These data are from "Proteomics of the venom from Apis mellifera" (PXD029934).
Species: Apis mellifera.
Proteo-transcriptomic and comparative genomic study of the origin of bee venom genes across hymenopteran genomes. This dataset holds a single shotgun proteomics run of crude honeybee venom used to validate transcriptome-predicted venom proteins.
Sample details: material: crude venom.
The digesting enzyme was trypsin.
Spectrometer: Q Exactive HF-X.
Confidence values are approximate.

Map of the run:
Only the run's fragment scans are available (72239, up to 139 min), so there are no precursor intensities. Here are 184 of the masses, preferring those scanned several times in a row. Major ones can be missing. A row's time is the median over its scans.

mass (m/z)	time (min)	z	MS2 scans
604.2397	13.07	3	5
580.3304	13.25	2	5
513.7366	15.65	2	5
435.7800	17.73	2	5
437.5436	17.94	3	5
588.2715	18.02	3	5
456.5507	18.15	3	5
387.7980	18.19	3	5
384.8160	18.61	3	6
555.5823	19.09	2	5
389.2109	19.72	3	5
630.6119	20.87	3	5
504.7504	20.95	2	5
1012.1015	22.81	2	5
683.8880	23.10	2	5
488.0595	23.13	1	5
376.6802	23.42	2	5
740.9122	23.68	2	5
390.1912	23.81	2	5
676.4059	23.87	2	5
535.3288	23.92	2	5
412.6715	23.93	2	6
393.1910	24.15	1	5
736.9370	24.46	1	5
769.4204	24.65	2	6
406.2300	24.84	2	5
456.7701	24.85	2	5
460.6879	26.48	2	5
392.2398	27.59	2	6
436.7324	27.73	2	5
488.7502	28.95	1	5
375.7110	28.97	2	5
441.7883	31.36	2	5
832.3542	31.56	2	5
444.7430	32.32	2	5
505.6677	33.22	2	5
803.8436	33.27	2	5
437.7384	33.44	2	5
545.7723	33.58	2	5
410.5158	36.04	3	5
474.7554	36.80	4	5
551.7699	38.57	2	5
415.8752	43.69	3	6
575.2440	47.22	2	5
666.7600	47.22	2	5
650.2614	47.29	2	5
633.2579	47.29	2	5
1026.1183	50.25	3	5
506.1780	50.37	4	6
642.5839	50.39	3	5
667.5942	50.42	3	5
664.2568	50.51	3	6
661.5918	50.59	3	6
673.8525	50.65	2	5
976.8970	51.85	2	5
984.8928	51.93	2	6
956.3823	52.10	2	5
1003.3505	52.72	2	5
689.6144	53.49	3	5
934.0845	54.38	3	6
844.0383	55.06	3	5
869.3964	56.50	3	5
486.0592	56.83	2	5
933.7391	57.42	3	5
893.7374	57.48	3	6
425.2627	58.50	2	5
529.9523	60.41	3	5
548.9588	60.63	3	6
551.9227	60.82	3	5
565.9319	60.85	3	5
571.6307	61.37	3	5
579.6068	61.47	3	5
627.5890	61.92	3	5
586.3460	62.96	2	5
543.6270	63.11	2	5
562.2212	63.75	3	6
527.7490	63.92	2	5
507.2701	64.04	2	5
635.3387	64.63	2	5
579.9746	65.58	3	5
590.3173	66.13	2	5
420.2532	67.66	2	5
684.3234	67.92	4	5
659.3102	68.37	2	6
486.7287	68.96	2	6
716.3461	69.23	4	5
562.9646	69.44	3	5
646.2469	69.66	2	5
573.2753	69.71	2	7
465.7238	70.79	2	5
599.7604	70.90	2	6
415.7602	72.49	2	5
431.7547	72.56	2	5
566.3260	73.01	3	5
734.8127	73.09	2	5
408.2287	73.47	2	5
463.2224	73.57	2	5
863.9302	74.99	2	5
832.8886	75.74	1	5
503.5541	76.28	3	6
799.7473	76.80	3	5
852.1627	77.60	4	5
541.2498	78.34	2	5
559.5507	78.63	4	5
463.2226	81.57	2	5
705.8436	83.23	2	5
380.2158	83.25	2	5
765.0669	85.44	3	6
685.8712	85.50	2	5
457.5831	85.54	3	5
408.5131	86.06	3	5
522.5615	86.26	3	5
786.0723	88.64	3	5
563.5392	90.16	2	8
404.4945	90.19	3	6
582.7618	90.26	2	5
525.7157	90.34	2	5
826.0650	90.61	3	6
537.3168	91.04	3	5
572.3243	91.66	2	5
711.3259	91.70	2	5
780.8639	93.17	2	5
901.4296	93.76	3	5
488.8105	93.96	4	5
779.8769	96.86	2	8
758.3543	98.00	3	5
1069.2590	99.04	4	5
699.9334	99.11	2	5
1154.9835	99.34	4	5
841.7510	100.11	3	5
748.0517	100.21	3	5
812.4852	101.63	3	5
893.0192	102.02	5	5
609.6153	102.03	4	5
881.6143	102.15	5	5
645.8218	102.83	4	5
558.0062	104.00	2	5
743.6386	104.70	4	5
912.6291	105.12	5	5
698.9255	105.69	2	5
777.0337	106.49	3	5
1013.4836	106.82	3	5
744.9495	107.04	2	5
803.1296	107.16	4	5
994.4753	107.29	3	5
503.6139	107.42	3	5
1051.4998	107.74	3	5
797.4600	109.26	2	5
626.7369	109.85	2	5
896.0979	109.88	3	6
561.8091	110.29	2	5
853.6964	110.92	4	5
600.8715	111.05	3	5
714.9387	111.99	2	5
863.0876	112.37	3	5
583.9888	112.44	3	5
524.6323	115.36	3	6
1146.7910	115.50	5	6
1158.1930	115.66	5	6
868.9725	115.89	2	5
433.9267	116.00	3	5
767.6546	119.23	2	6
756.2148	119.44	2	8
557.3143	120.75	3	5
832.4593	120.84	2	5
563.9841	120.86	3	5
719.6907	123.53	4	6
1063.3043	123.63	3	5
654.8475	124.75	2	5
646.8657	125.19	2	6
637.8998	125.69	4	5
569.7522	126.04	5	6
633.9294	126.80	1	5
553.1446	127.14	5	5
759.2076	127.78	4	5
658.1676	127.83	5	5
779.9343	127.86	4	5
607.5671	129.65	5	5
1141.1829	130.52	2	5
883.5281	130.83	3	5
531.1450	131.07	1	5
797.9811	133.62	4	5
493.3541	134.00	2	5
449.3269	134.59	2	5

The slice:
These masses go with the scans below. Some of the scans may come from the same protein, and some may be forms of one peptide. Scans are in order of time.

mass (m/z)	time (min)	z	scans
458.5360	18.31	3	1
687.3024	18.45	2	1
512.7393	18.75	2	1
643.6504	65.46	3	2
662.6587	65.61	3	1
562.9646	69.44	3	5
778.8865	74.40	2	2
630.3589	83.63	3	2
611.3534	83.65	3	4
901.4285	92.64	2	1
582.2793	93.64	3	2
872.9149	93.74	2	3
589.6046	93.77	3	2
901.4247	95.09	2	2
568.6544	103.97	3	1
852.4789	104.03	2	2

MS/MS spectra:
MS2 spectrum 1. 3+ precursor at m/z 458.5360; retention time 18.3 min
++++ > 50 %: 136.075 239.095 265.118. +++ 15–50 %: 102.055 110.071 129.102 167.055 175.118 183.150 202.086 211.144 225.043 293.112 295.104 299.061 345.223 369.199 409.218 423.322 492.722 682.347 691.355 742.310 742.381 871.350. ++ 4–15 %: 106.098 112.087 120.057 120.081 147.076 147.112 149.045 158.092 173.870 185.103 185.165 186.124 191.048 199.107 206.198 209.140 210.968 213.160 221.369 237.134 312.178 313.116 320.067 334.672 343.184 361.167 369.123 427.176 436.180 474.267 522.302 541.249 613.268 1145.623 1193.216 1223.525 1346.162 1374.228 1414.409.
Leading candidate: YEPLEEEDH(cam)R
Probability correct: 75%
Close rivals: none
Peak identities: imm. E at 102.055; imm. H at 110.071; imm. R-NH3 at 112.087; imm. Y at 136.075; y1-NH3 at 158.092; y1 at 175.118; y2²⁺ at 185.103; a2 at 265.118; b2 at 293.112; y8³⁺ at 361.167; y2 at 369.199; y6-H2O²⁺ at 427.176; y6²⁺ at 436.180; y7²⁺ at 492.722; y8²⁺ at 541.249; y4 at 613.268; y5 at 742.310; y6 at 871.350

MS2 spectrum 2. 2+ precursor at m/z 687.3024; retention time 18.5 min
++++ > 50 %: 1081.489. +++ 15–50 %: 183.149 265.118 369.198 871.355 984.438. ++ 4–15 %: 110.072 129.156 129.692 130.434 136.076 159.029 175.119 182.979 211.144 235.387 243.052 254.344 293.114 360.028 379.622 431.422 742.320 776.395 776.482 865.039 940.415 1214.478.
Leading candidate: YEPLEEEDH(cam)R
Probability correct: 75%
Close rivals: none
Peak identities: imm. H at 110.072; imm. Y at 136.076; y1 at 175.119; PL-CO internal at 183.149; PL internal at 211.144; a2 at 265.118; b2 at 293.114; y2 at 369.198; y6 at 871.355; y7 at 984.438; y8 at 1081.489

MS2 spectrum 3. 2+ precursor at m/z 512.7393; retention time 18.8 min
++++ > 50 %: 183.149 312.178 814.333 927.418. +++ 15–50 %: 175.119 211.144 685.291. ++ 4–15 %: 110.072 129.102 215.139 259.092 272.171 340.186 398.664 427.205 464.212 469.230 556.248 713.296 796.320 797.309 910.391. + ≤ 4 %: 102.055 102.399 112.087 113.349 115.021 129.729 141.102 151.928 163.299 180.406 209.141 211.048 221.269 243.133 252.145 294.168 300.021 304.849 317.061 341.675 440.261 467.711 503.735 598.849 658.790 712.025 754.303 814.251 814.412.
Leading candidate: PLEEEDHR
Probability correct: 99%
Close rivals: none
Peak identities: imm. E at 102.055; imm. H at 110.072; imm. R-NH3 at 112.087; y1 at 175.119; a2 at 183.149; b2 at 211.144; LE-CO internal at 215.139; LE internal at 243.133; EE internal at 259.092; y2-H2O at 294.168; y2 at 312.178; b3 at 340.186; y6-H2O²⁺ at 398.664; y3 at 427.205; y7²⁺ at 464.212; b4 at 469.230; parent-H2O²⁺ at 503.735; y4 at 556.248; y5 at 685.291; b6 at 713.296; y6-H2O at 796.320; y6-NH3 at 797.309; y6 at 814.333; y7-NH3 at 910.391; y7 at 927.418

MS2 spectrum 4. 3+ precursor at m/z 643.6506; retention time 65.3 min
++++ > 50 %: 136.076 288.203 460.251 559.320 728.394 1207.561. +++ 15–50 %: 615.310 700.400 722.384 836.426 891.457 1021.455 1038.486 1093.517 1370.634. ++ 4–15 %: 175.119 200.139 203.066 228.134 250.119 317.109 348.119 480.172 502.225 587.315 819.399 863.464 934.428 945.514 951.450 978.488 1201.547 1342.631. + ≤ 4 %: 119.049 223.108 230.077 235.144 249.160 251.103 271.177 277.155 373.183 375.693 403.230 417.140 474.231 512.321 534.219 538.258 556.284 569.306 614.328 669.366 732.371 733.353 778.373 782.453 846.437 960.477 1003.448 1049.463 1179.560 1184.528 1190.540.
Leading candidate: TDREILYSDNYVGDIR
Probability correct: 99%
Close rivals: none
Peak identities: imm. Y at 136.076; y1 at 175.119; SD internal at 203.066; YS-CO internal at 223.108; DN internal at 230.077; LY-CO internal at 249.160; YS internal at 251.103; y2-NH3 at 271.177; LY internal at 277.155; y2 at 288.203; SDN internal at 317.109; b3 at 373.183; y3 at 403.230; y4 at 460.251; a4 at 474.231; YSDN internal at 480.172; b4 at 502.225; REIL internal at 512.321; b9-H2O²⁺ at 538.258; y5 at 559.320; a5 at 587.315; b5 at 615.310; a6 at 700.400; y6 at 722.384; b6 at 728.394; y7-NH3 at 819.399; y7 at 836.426; a7 at 863.464; b7 at 891.457; y8-NH3 at 934.428; y8 at 951.450; b8-H2O at 960.477; b8 at 978.488; y9-NH3 at 1021.455; y9 at 1038.486; b9 at 1093.517; a10 at 1179.560; y10-NH3 at 1184.528; b10-NH3 at 1190.540; y10 at 1201.547; b10 at 1207.561; a11 at 1342.631; b11 at 1370.634

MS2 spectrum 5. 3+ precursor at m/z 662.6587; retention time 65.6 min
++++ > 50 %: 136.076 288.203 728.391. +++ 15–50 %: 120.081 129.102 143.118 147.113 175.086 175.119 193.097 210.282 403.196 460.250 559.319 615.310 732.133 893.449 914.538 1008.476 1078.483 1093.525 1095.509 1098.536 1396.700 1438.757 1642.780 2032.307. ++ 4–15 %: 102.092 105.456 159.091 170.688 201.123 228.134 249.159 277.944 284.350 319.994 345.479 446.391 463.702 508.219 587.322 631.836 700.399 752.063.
Leading candidate: no peptide assigned

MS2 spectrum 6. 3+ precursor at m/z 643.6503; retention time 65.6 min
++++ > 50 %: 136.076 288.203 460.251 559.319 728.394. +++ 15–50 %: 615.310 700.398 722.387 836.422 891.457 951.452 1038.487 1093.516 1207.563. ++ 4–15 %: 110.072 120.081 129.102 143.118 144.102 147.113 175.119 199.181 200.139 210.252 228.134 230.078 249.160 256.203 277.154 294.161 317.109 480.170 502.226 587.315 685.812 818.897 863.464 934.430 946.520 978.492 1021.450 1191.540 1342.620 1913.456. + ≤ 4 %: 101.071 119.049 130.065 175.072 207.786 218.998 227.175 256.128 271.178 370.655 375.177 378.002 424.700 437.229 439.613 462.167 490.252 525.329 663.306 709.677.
The same precursor as scan 4 and at about the same time. The peaks in common include scan 4's y1, y2, y4, y5, y6, y7, y8 and y9.
Leading candidate: TDREILYSDNYVGDIR
Probability correct: 99%
Close rivals: none
Peak identities: imm. Y at 136.076; y1 at 175.119; IL-CO internal at 199.181; IL internal at 227.175; DN internal at 230.078; LY-CO internal at 249.160; y2-NH3 at 271.178; LY internal at 277.154; y2 at 288.203; SDN internal at 317.109; b7-H2O²⁺ at 437.229; y4 at 460.251; YSDN internal at 480.170; b4 at 502.226; y5 at 559.319; a5 at 587.315; b5 at 615.310; b11²⁺ at 685.812; a6 at 700.398; y6 at 722.387; b6 at 728.394; y7 at 836.422; a7 at 863.464; b7 at 891.457; y8-NH3 at 934.430; y8 at 951.452; b8 at 978.492; y9-NH3 at 1021.450; y9 at 1038.487; b9 at 1093.516; b10 at 1207.563

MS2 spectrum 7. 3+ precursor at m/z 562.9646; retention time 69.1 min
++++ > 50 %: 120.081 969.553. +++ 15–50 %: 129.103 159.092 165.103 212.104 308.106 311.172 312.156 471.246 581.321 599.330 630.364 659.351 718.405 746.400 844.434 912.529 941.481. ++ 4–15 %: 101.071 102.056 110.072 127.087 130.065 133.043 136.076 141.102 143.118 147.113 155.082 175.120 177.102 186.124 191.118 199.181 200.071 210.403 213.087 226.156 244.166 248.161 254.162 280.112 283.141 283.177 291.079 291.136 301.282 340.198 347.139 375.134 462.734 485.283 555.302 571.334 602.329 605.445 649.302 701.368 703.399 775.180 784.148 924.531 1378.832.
Leading candidate: RPFPTFPGQGPFNPK
Probability correct: 99%
Close rivals: none
Peak identities: imm. Q at 101.071; imm. F at 120.081; y1-H2O at 129.103; y1 at 147.113; y2-H2O at 226.156; y2 at 244.166; b2 at 254.162; PGQ internal at 283.141; y3-H2O at 340.198; y9-NH3²⁺ at 462.734; y9²⁺ at 471.246; a5 at 571.334; b5-H2O at 581.321; b5 at 599.330; y5 at 602.329; y6 at 659.351; a6 at 718.405; b6 at 746.400; y8 at 844.434; y9 at 941.481

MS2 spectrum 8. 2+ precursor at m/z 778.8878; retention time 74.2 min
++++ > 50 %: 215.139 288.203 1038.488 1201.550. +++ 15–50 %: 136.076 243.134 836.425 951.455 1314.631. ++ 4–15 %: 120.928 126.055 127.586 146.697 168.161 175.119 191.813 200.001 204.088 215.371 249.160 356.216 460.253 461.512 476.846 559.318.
Relative to scan 6, the neutral mass is about 372.17 Da lighter. Recurring here: that scan's y1, y2, y4, y5, y7, y8 and y9.
Leading candidate: EILYSDNYVGDIR
Probability correct: 99%
Close rivals: none
Peak identities: imm. Y at 136.076; y1 at 175.119; a2 at 215.139; b2 at 243.134; y2 at 288.203; b3 at 356.216; y4 at 460.253; y5 at 559.318; y7 at 836.425; y8 at 951.455; y9 at 1038.488; y10 at 1201.550; y11 at 1314.631

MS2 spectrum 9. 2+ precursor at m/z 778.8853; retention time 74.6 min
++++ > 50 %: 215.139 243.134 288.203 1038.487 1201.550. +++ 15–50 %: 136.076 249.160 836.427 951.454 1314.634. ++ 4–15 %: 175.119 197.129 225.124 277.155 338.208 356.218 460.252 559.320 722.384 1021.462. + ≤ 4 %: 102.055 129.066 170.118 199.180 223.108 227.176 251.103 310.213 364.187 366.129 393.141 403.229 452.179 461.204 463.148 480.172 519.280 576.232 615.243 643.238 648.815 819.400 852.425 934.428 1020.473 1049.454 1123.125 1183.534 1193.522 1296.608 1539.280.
The same precursor as scan 8 and at about the same time. The peaks in common include scan 8's y2, y4, y5, y7, y8, y9, y10 and y11.
Leading candidate: EILYSDNYVGDIR
Probability correct: 99%
Close rivals: none
Peak identities: a1 at 102.055; imm. Y at 136.076; y1 at 175.119; IL-CO internal at 199.180; a2 at 215.139; YS-CO internal at 223.108; b2-H2O at 225.124; IL internal at 227.176; b2 at 243.134; LY-CO internal at 249.160; YS internal at 251.103; LY internal at 277.155; y2 at 288.203; b3-H2O at 338.208; b3 at 356.218; LYS internal at 364.187; YSD internal at 366.129; DNY internal at 393.141; y3 at 403.229; y4 at 460.252; YSDN internal at 480.172; b4 at 519.280; y5 at 559.320; y11-H2O²⁺ at 648.815; y6 at 722.384; y7-NH3 at 819.400; y7 at 836.427; y8-NH3 at 934.428; y8 at 951.454; y9-H2O at 1020.473; y9-NH3 at 1021.462; y9 at 1038.487; y10-H2O at 1183.534; y10 at 1201.550; y11 at 1314.634

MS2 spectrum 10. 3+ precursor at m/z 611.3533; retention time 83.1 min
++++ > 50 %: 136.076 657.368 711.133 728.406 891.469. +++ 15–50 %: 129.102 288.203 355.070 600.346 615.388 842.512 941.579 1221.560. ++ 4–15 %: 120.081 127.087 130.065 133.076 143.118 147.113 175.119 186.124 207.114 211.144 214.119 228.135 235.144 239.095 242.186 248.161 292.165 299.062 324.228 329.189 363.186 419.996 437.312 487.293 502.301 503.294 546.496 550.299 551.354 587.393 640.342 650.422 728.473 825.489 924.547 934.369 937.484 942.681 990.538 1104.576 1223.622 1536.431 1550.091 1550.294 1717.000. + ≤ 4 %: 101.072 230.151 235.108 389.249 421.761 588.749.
Leading candidate: KYPLLINVYAGPNTIR
Probability correct: 99%
Close rivals: none
Peak identities: imm. Y at 136.076; y1 at 175.119; y3-H2O²⁺ at 186.124; YA-CO internal at 207.114; PL internal at 211.144; NV internal at 214.119; IN internal at 228.135; YA internal at 235.108; y2 at 288.203; b2 at 292.165; PLL internal at 324.228; y6²⁺ at 329.189; y3 at 389.249; b7²⁺ at 421.761; PLLI internal at 437.312; YPLL internal at 487.293; b4 at 502.301; y4 at 503.294; PLLIN internal at 551.354; a5 at 587.393; y5 at 600.346; b5 at 615.388; y6-NH3 at 640.342; PLLINV internal at 650.422; y6 at 657.368; y7 at 728.406; b6 at 728.473; b7-NH3 at 825.489; b7 at 842.512; y8 at 891.469; b8-NH3 at 924.547; b8 at 941.579; y9 at 990.538; y10 at 1104.576

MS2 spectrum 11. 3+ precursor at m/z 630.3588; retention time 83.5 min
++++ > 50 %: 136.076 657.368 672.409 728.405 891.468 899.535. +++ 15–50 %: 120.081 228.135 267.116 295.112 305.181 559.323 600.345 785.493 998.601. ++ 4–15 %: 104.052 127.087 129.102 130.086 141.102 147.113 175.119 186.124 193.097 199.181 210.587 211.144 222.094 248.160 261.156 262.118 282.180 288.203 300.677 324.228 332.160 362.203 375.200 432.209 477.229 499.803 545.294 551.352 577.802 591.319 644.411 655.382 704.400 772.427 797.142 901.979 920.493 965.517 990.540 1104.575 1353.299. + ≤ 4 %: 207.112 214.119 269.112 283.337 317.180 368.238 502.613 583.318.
Against scan 10, the neutral mass is about 57.02 Da heavier. Shared peaks include scan 10's y1, y2, y5, y6, y7, y8, y9 and y10. Moved by the same mass: that scan's b4 to 559.323, b5 to 672.409, b6 to 785.493, b7 to 899.535, b8 to 998.601.
Leading candidate: K(cam)YPLLINVYAGPNTIR
Probability correct: 60%
Close rivals: (cam)-KYPLLINVYAGPNTIR (prob. 15%)
Too few site-determining ions to place the modification firmly.
Peak identities, assuming the first: imm. Y at 136.076; y1 at 175.119; y3-H2O²⁺ at 186.124; PL internal at 211.144; NV internal at 214.119; IN internal at 228.135; y2 at 288.203; y5²⁺ at 300.677; PLL internal at 324.228; b2-NH3 at 332.160; b8²⁺ at 499.803; PLLIN internal at 551.352; b4 at 559.323; y5-NH3 at 583.318; y5 at 600.345; a5 at 644.411; b5-NH3 at 655.382; y6 at 657.368; b5 at 672.409; y7 at 728.405; b6 at 785.493; y8 at 891.468; b7 at 899.535; y9 at 990.540; b8 at 998.601; y10 at 1104.575

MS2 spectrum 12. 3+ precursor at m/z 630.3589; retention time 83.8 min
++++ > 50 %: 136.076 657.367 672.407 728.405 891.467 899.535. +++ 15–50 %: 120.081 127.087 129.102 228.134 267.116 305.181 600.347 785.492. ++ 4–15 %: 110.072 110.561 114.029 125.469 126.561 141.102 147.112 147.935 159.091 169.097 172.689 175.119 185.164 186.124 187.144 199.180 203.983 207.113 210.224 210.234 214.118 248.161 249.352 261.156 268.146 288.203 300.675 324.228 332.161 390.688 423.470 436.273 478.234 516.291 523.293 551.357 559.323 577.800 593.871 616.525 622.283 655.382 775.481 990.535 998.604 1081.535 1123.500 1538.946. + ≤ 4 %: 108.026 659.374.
Against scan 10, this peptide measures about 57.02 Da heavier. Shared peaks include that scan's y1, y2, y5, y6, y7, y8 and y9. Shifted by that mass: that scan's b4 to 559.323, b5 to 672.407, b6 to 785.492, b7 to 899.535, b8 to 998.604.
Leading candidate: K(cam)YPLLINVYAGPNTIR
Probability correct: 50%
Close rivals: (cam)-KYPLLINVYAGPNTIR (prob. 20%)
Too few site-determining ions to place the modification firmly.
Peak identities, assuming the first: imm. Y at 136.076; y1 at 175.119; y3-H2O²⁺ at 186.124; NV internal at 214.118; IN internal at 228.134; y2 at 288.203; y5²⁺ at 300.675; PLL internal at 324.228; b2-NH3 at 332.161; PLLIN internal at 551.357; b4 at 559.323; y5 at 600.347; b5-NH3 at 655.382; y6 at 657.367; b5 at 672.407; y7 at 728.405; b6 at 785.492; y8 at 891.467; b7 at 899.535; y9 at 990.535; b8 at 998.604

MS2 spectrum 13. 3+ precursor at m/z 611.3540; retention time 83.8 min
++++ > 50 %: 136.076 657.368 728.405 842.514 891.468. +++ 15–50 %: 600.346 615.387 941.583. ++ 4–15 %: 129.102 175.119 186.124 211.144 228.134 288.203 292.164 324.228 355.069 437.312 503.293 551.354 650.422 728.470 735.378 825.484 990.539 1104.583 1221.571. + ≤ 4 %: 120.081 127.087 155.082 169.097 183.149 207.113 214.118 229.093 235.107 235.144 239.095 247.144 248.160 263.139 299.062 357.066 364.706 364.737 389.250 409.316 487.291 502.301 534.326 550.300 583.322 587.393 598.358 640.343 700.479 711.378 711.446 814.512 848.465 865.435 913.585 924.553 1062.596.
Same precursor as scan 10. The peaks in common include scan 10's y3, y4, y5, y6, y7, y8, y9 and y10.
Leading candidate: KYPLLINVYAGPNTIR
Probability correct: 99%
Close rivals: none
Peak identities: GP-CO internal at 127.087; imm. Y at 136.076; GP internal at 155.082; y1 at 175.119; PL-CO internal at 183.149; y3-H2O²⁺ at 186.124; YA-CO internal at 207.113; PL internal at 211.144; NV internal at 214.118; IN internal at 228.134; YA internal at 235.107; VY-CO internal at 235.144; VY internal at 263.139; y2 at 288.203; b2 at 292.164; PLL internal at 324.228; y7²⁺ at 364.706; b6²⁺ at 364.737; y3 at 389.250; PLLI internal at 437.312; YPLL internal at 487.291; b4 at 502.301; y4 at 503.293; PLLIN internal at 551.354; y5-NH3 at 583.322; a5 at 587.393; b5-NH3 at 598.358; y5 at 600.346; b5 at 615.387; y6-NH3 at 640.343; PLLINV internal at 650.422; y6 at 657.368; a6 at 700.479; y7-NH3 at 711.378; b6-NH3 at 711.446; y7 at 728.405; b6 at 728.470; b7-NH3 at 825.484; b7 at 842.514; y8 at 891.468; a8 at 913.585; b8-NH3 at 924.553; b8 at 941.583; y9 at 990.539; y10 at 1104.583

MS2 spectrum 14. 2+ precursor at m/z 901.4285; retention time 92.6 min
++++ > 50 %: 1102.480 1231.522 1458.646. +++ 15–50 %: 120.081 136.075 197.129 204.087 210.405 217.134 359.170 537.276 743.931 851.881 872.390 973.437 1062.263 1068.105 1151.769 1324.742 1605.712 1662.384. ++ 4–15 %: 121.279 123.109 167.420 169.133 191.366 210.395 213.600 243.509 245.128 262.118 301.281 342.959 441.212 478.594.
Leading candidate: VPFNLEETYD(cam)QSFR
Probability correct: 75%
Close rivals: none
Peak identities: imm. F at 120.081; imm. Y at 136.075; a2 at 169.133; b2 at 197.129; PF-CO internal at 217.134; PF internal at 245.128; FN internal at 262.118; PFN internal at 359.170; b4-NH3 at 441.212; y4 at 537.276; y13²⁺ at 851.881; y6 at 872.390; y7 at 973.437; y8 at 1102.480; y9 at 1231.522; y11 at 1458.646; y12 at 1605.712

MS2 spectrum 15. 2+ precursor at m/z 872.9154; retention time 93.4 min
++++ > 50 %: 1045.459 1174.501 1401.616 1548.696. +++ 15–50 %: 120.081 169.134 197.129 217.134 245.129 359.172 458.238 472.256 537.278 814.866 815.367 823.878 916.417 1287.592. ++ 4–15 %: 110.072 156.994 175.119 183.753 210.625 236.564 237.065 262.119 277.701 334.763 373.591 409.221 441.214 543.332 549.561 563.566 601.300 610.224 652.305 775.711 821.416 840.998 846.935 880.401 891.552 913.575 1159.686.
Leading candidate: VPFNLEETYDQSFR
Probability correct: 99%
Close rivals: none
Peak identities: imm. F at 120.081; a2 at 169.134; y1 at 175.119; b2 at 197.129; PF-CO internal at 217.134; PF internal at 245.129; FN internal at 262.119; PFN internal at 359.172; y3 at 409.221; b4-NH3 at 441.214; b4 at 458.238; PFNL internal at 472.256; y4 at 537.278; PFNLE internal at 601.300; y5 at 652.305; y13-NH3²⁺ at 814.866; y6 at 815.367; y7 at 916.417; y8 at 1045.459; y9 at 1174.501; y10 at 1287.592; y11 at 1401.616; y12 at 1548.696

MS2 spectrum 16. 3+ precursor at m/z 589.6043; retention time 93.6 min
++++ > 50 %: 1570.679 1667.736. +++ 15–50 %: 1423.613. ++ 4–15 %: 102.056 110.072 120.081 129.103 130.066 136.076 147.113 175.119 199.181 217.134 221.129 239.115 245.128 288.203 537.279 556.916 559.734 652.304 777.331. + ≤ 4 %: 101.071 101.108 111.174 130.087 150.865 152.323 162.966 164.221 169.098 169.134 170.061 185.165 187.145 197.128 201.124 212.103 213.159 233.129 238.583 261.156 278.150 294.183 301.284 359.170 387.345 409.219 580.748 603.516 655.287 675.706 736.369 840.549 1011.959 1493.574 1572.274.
Relative to scan 15, this peptide measures about 21.97 Da heavier. Recurring here: scan 15's b2, y1, y3, y4 and y5. Moved by the same mass: that scan's y11 to 1423.613, y12 to 1570.679.
Leading candidate: VPFNLEETYDQSFR and a sodium ion in place of a proton (+21.982 Da), position not fixed by the fragments
Probability correct: 90%
Close rivals: none
Peak identities: imm. Q at 101.071; imm. E at 102.056; imm. F at 120.081; imm. Y at 136.076; a2 at 169.134; y1 at 175.119; b2 at 197.128; PF-CO internal at 217.134; PF internal at 245.128; PFN internal at 359.170; y3 at 409.219; y4 at 537.279; y5 at 652.304; y10²⁺ at 655.287; y12-NH3²⁺ at 777.331; y11 at 1423.613; y12 at 1570.679; y13 at 1667.736

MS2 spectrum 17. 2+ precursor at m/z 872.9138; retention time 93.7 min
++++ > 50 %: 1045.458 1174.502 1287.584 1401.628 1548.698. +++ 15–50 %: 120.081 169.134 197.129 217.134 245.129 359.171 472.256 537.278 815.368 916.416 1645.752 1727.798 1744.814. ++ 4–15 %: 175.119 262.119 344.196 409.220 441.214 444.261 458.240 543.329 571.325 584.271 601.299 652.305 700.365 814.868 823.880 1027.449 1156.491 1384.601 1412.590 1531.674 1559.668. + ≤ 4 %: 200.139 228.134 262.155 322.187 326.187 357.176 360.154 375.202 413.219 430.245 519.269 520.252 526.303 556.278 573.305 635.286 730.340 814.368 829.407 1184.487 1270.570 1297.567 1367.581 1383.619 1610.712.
Same precursor as scan 15 and at about the same time. Recurring here: that scan's y5, y6, y7, y8, y9, y10, y11 and y12.
Leading candidate: VPFNLEETYDQSFR
Probability correct: 99%
Close rivals: none
Peak identities: imm. F at 120.081; a2 at 169.134; y1 at 175.119; b2 at 197.129; NL-CO internal at 200.139; PF-CO internal at 217.134; NL internal at 228.134; PF internal at 245.129; FN internal at 262.119; y2 at 322.187; b3-H2O at 326.187; b3 at 344.196; NLE internal at 357.176; PFN internal at 359.171; FNL internal at 375.202; y3 at 409.220; a4 at 430.245; b4-NH3 at 441.214; b4 at 458.240; PFNL internal at 472.256; y4-H2O at 519.269; y4-NH3 at 520.252; y4 at 537.278; a5 at 543.329; b5 at 571.325; PFNLE internal at 601.299; y5 at 652.305; b6 at 700.365; PFNLEE internal at 730.340; y13-H2O²⁺ at 814.368; y13-NH3²⁺ at 814.868; y6 at 815.368; b7 at 829.407; y7 at 916.416; y8-H2O at 1027.449; y8 at 1045.458; y9-H2O at 1156.491; y9 at 1174.502; y10-NH3 at 1270.570; y10 at 1287.584; y11-H2O at 1383.619; y11-NH3 at 1384.601; y11 at 1401.628; y12-NH3 at 1531.674; y12 at 1548.698; y13 at 1645.752; parent at 1744.814

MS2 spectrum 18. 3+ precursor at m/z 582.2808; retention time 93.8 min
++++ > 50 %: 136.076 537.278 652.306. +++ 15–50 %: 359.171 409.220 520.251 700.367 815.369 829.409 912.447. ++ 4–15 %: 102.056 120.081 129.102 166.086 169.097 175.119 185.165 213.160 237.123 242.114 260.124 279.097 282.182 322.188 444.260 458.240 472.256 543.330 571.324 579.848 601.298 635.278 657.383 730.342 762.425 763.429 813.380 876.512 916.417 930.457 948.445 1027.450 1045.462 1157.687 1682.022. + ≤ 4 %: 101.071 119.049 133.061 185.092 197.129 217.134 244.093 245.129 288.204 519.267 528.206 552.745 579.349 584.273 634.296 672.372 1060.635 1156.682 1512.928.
Same neutral mass as scan 15, at another charge and at about the same time. Shared peaks include that scan's b4, y1, y3, y4, y5, y6, y7 and y8.
Leading candidate: VPFNLEETYDQSFR
Probability correct: 99%
Close rivals: none
Peak identities: imm. Q at 101.071; imm. E at 102.056; imm. F at 120.081; imm. Y at 136.076; y1 at 175.119; b2 at 197.129; PF-CO internal at 217.134; DQ internal at 244.093; PF internal at 245.129; YD internal at 279.097; y2 at 322.188; PFN internal at 359.171; y3 at 409.220; b4 at 458.240; PFNL internal at 472.256; y4-H2O at 519.267; y4-NH3 at 520.251; y4 at 537.278; a5 at 543.330; b5 at 571.324; PFNLE internal at 601.298; y5-H2O at 634.296; y5-NH3 at 635.278; y5 at 652.306; a6 at 672.372; b6 at 700.367; PFNLEE internal at 730.342; y6 at 815.369; b7 at 829.409; b8-H2O at 912.447; y7 at 916.417; b8 at 930.457; y8-H2O at 1027.450; y8 at 1045.462

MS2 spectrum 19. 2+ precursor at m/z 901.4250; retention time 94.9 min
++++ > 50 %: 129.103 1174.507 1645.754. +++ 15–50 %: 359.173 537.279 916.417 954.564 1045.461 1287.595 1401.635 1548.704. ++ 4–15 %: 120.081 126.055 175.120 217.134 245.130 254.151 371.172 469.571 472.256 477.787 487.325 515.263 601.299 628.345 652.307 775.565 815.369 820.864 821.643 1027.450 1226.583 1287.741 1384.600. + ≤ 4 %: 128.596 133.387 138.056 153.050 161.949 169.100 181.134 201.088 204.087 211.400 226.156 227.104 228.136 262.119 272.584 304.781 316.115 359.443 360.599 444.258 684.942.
Relative to scan 18, this peptide measures about 57.01 Da heavier. The peaks in common include that scan's y1, y4, y5, y6, y7 and y8. Shifted by that mass: that scan's b2 to 254.151, b4 to 515.263, b5 to 628.345.
Leading candidate: (cam)-VPFNLEETYDQSFR
Probability correct: 85%
Close rivals: none
Peak identities: imm. F at 120.081; a1 at 129.103; y1 at 175.120; PF-CO internal at 217.134; a2 at 226.156; NL internal at 228.136; PF internal at 245.130; b2 at 254.151; FN internal at 262.119; PFN internal at 359.173; PFNL internal at 472.256; b4 at 515.263; y4 at 537.279; PFNLE internal at 601.299; b5 at 628.345; y5 at 652.307; y6 at 815.369; y7 at 916.417; y8-H2O at 1027.450; y8 at 1045.461; y9 at 1174.507; y10 at 1287.595; y11-NH3 at 1384.600; y11 at 1401.635; y12 at 1548.704; y13 at 1645.754

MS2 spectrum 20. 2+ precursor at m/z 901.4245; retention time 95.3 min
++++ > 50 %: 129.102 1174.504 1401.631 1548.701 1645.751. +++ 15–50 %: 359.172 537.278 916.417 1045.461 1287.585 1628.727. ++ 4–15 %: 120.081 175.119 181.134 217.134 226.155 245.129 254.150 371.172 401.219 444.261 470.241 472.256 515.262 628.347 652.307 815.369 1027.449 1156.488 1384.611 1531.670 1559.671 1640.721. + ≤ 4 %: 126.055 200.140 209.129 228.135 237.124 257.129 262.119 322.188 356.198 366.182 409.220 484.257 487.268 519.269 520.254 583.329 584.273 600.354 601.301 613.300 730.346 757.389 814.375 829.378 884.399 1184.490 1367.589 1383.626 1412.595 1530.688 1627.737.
Same precursor as scan 19 and at about the same time. Recurring here: scan 19's y6, y7, y8, y9, y10, y11, y12 and y13.
Leading candidate: (cam)-VPFNLEETYDQSFR
Probability correct: 85%
Close rivals: none
Peak identities: imm. F at 120.081; a1 at 129.102; y1 at 175.119; NL-CO internal at 200.140; PF-CO internal at 217.134; a2 at 226.155; NL internal at 228.135; PF internal at 245.129; b2 at 254.150; FN internal at 262.119; y2 at 322.188; PFN internal at 359.172; b3 at 401.219; y3 at 409.220; PFNL internal at 472.256; a4 at 487.268; b4 at 515.262; y4-H2O at 519.269; y4-NH3 at 520.254; y4 at 537.278; a5 at 600.354; PFNLE internal at 601.301; b5 at 628.347; y5 at 652.307; PFNLEE internal at 730.346; b6 at 757.389; y13-H2O²⁺ at 814.375; y6 at 815.369; y7 at 916.417; y8-H2O at 1027.449; y8 at 1045.461; y9-H2O at 1156.488; y9 at 1174.504; y10 at 1287.585; y11-H2O at 1383.626; y11-NH3 at 1384.611; y11 at 1401.631; y12-H2O at 1530.688; y12-NH3 at 1531.670; y12 at 1548.701; b13 at 1627.737; y13-NH3 at 1628.727; y13 at 1645.751

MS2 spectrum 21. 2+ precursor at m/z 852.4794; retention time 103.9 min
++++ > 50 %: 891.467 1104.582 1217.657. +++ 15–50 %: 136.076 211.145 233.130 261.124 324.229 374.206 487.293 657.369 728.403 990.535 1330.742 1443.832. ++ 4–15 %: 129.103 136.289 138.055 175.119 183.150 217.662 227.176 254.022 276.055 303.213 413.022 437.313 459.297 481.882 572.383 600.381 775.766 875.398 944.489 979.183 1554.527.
Against scan 10, the neutral mass is about 128.09 Da lighter. Recurring here: scan 10's y1, y6, y7, y8, y9 and y10. Moved by the same mass: scan 10's b4 to 374.206 (b3 here), b5 to 487.293 (b4 here), b6 to 600.381 (b5 here).
Leading candidate: YPLLINVYAGPNTIR
Probability correct: 99%
Close rivals: none
Peak identities: imm. Y at 136.076; y1 at 175.119; PL-CO internal at 183.150; PL internal at 211.145; LL internal at 227.176; a2 at 233.130; b2 at 261.124; PLL internal at 324.229; b3 at 374.206; PLLI internal at 437.313; a4 at 459.297; b4 at 487.293; a5 at 572.383; b5 at 600.381; y6 at 657.369; y7 at 728.403; y8 at 891.467; y9 at 990.535; y10 at 1104.582; y11 at 1217.657; y12 at 1330.742; y13 at 1443.832

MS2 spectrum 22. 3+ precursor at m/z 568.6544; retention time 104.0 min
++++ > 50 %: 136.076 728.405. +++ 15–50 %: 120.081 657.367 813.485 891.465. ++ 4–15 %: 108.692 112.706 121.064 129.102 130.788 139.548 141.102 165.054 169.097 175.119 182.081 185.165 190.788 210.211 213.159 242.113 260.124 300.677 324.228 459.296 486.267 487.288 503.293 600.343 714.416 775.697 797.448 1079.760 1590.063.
Same neutral mass as scan 21, in a different charge state and at about the same time. Recurring here: scan 21's b4, y1, y6, y7 and y8.
Leading candidate: YPLLINVYAGPNTIR
Probability correct: 99%
Close rivals: none
Peak identities: imm. Y at 136.076; y1 at 175.119; y5²⁺ at 300.677; PLL internal at 324.228; a4 at 459.296; y4-NH3 at 486.267; b4 at 487.288; y4 at 503.293; y5 at 600.343; y6 at 657.367; b6 at 714.416; y7 at 728.405; b7 at 813.485; y8 at 891.465

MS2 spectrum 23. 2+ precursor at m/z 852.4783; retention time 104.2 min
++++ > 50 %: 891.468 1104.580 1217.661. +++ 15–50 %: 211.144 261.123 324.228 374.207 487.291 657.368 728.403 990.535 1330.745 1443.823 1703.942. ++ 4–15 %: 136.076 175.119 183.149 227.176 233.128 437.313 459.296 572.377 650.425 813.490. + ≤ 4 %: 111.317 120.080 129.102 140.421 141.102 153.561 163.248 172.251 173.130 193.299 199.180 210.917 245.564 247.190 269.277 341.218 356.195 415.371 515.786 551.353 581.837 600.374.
Same neutral mass as scan 22, in a different charge state and at about the same time. The peaks in common include scan 22's b4, b7, y1, y6, y7 and y8.
Leading candidate: YPLLINVYAGPNTIR
Probability correct: 99%
Close rivals: none
Peak identities: imm. Y at 136.076; y1 at 175.119; PL-CO internal at 183.149; LL-CO internal at 199.180; PL internal at 211.144; LL internal at 227.176; a2 at 233.128; b2 at 261.123; PLL internal at 324.228; LIN internal at 341.218; b3-H2O at 356.195; b3 at 374.207; PLLI internal at 437.313; a4 at 459.296; b4 at 487.291; PLLIN internal at 551.353; a5 at 572.377; b5 at 600.374; PLLINV internal at 650.425; y6 at 657.368; y7 at 728.403; b7 at 813.490; y8 at 891.468; y9 at 990.535; y10 at 1104.580; y11 at 1217.661; y12 at 1330.745; y13 at 1443.823; parent at 1703.942

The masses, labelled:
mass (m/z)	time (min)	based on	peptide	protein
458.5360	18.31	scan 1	YEPLEEEDH(cam)R (uncertain)	Venom dipeptidyl peptidase 4 (B2D0J4), if the peptide is right
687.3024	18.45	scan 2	YEPLEEEDH(cam)R (uncertain)	Venom dipeptidyl peptidase 4 (B2D0J4), if the peptide is right
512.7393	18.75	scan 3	PLEEEDHR	Venom dipeptidyl peptidase 4 (B2D0J4)
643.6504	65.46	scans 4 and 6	TDREILYSDNYVGDIR	Venom dipeptidyl peptidase 4 (B2D0J4)
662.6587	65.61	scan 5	unknown	-
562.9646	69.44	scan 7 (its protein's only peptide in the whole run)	RPFPTFPGQGPFNPK	Abaecin (P15450) (rests on one peptide)
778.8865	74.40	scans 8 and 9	EILYSDNYVGDIR	Venom dipeptidyl peptidase 4 (B2D0J4)
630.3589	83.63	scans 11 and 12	K(cam)YPLLINVYAGPNTIR (uncertain)	a variant or close relative of Venom dipeptidyl peptidase 4 (B2D0J4), if the peptide is right
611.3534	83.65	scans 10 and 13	KYPLLINVYAGPNTIR	a variant or close relative of Venom dipeptidyl peptidase 4 (B2D0J4)
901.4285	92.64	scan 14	VPFNLEETYD(cam)QSFR (uncertain)	Venom dipeptidyl peptidase 4 (B2D0J4), if the peptide is right
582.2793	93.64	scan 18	VPFNLEETYDQSFR	Venom dipeptidyl peptidase 4 (B2D0J4)
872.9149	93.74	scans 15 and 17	VPFNLEETYDQSFR	Venom dipeptidyl peptidase 4 (B2D0J4)
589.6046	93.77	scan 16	VPFNLEETYDQSFR with a sodium ion in place of a proton (+21.982 Da) (unlocalised)	Venom dipeptidyl peptidase 4 (B2D0J4)
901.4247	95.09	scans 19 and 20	(cam)-VPFNLEETYDQSFR	Venom dipeptidyl peptidase 4 (B2D0J4)
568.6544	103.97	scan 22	YPLLINVYAGPNTIR	a variant or close relative of Venom dipeptidyl peptidase 4 (B2D0J4)
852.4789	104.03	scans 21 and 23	YPLLINVYAGPNTIR	a variant or close relative of Venom dipeptidyl peptidase 4 (B2D0J4)

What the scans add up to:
- Scans 3, 4, 6, 8, 9, 10, 13, 15, 16, 17, 18, 19, 20, 21, 22 and 23: 6 peptides of Venom dipeptidyl peptidase 4 (B2D0J4) or of its close relatives. Scans 1, 2, 11, 12 and 14 may belong here too.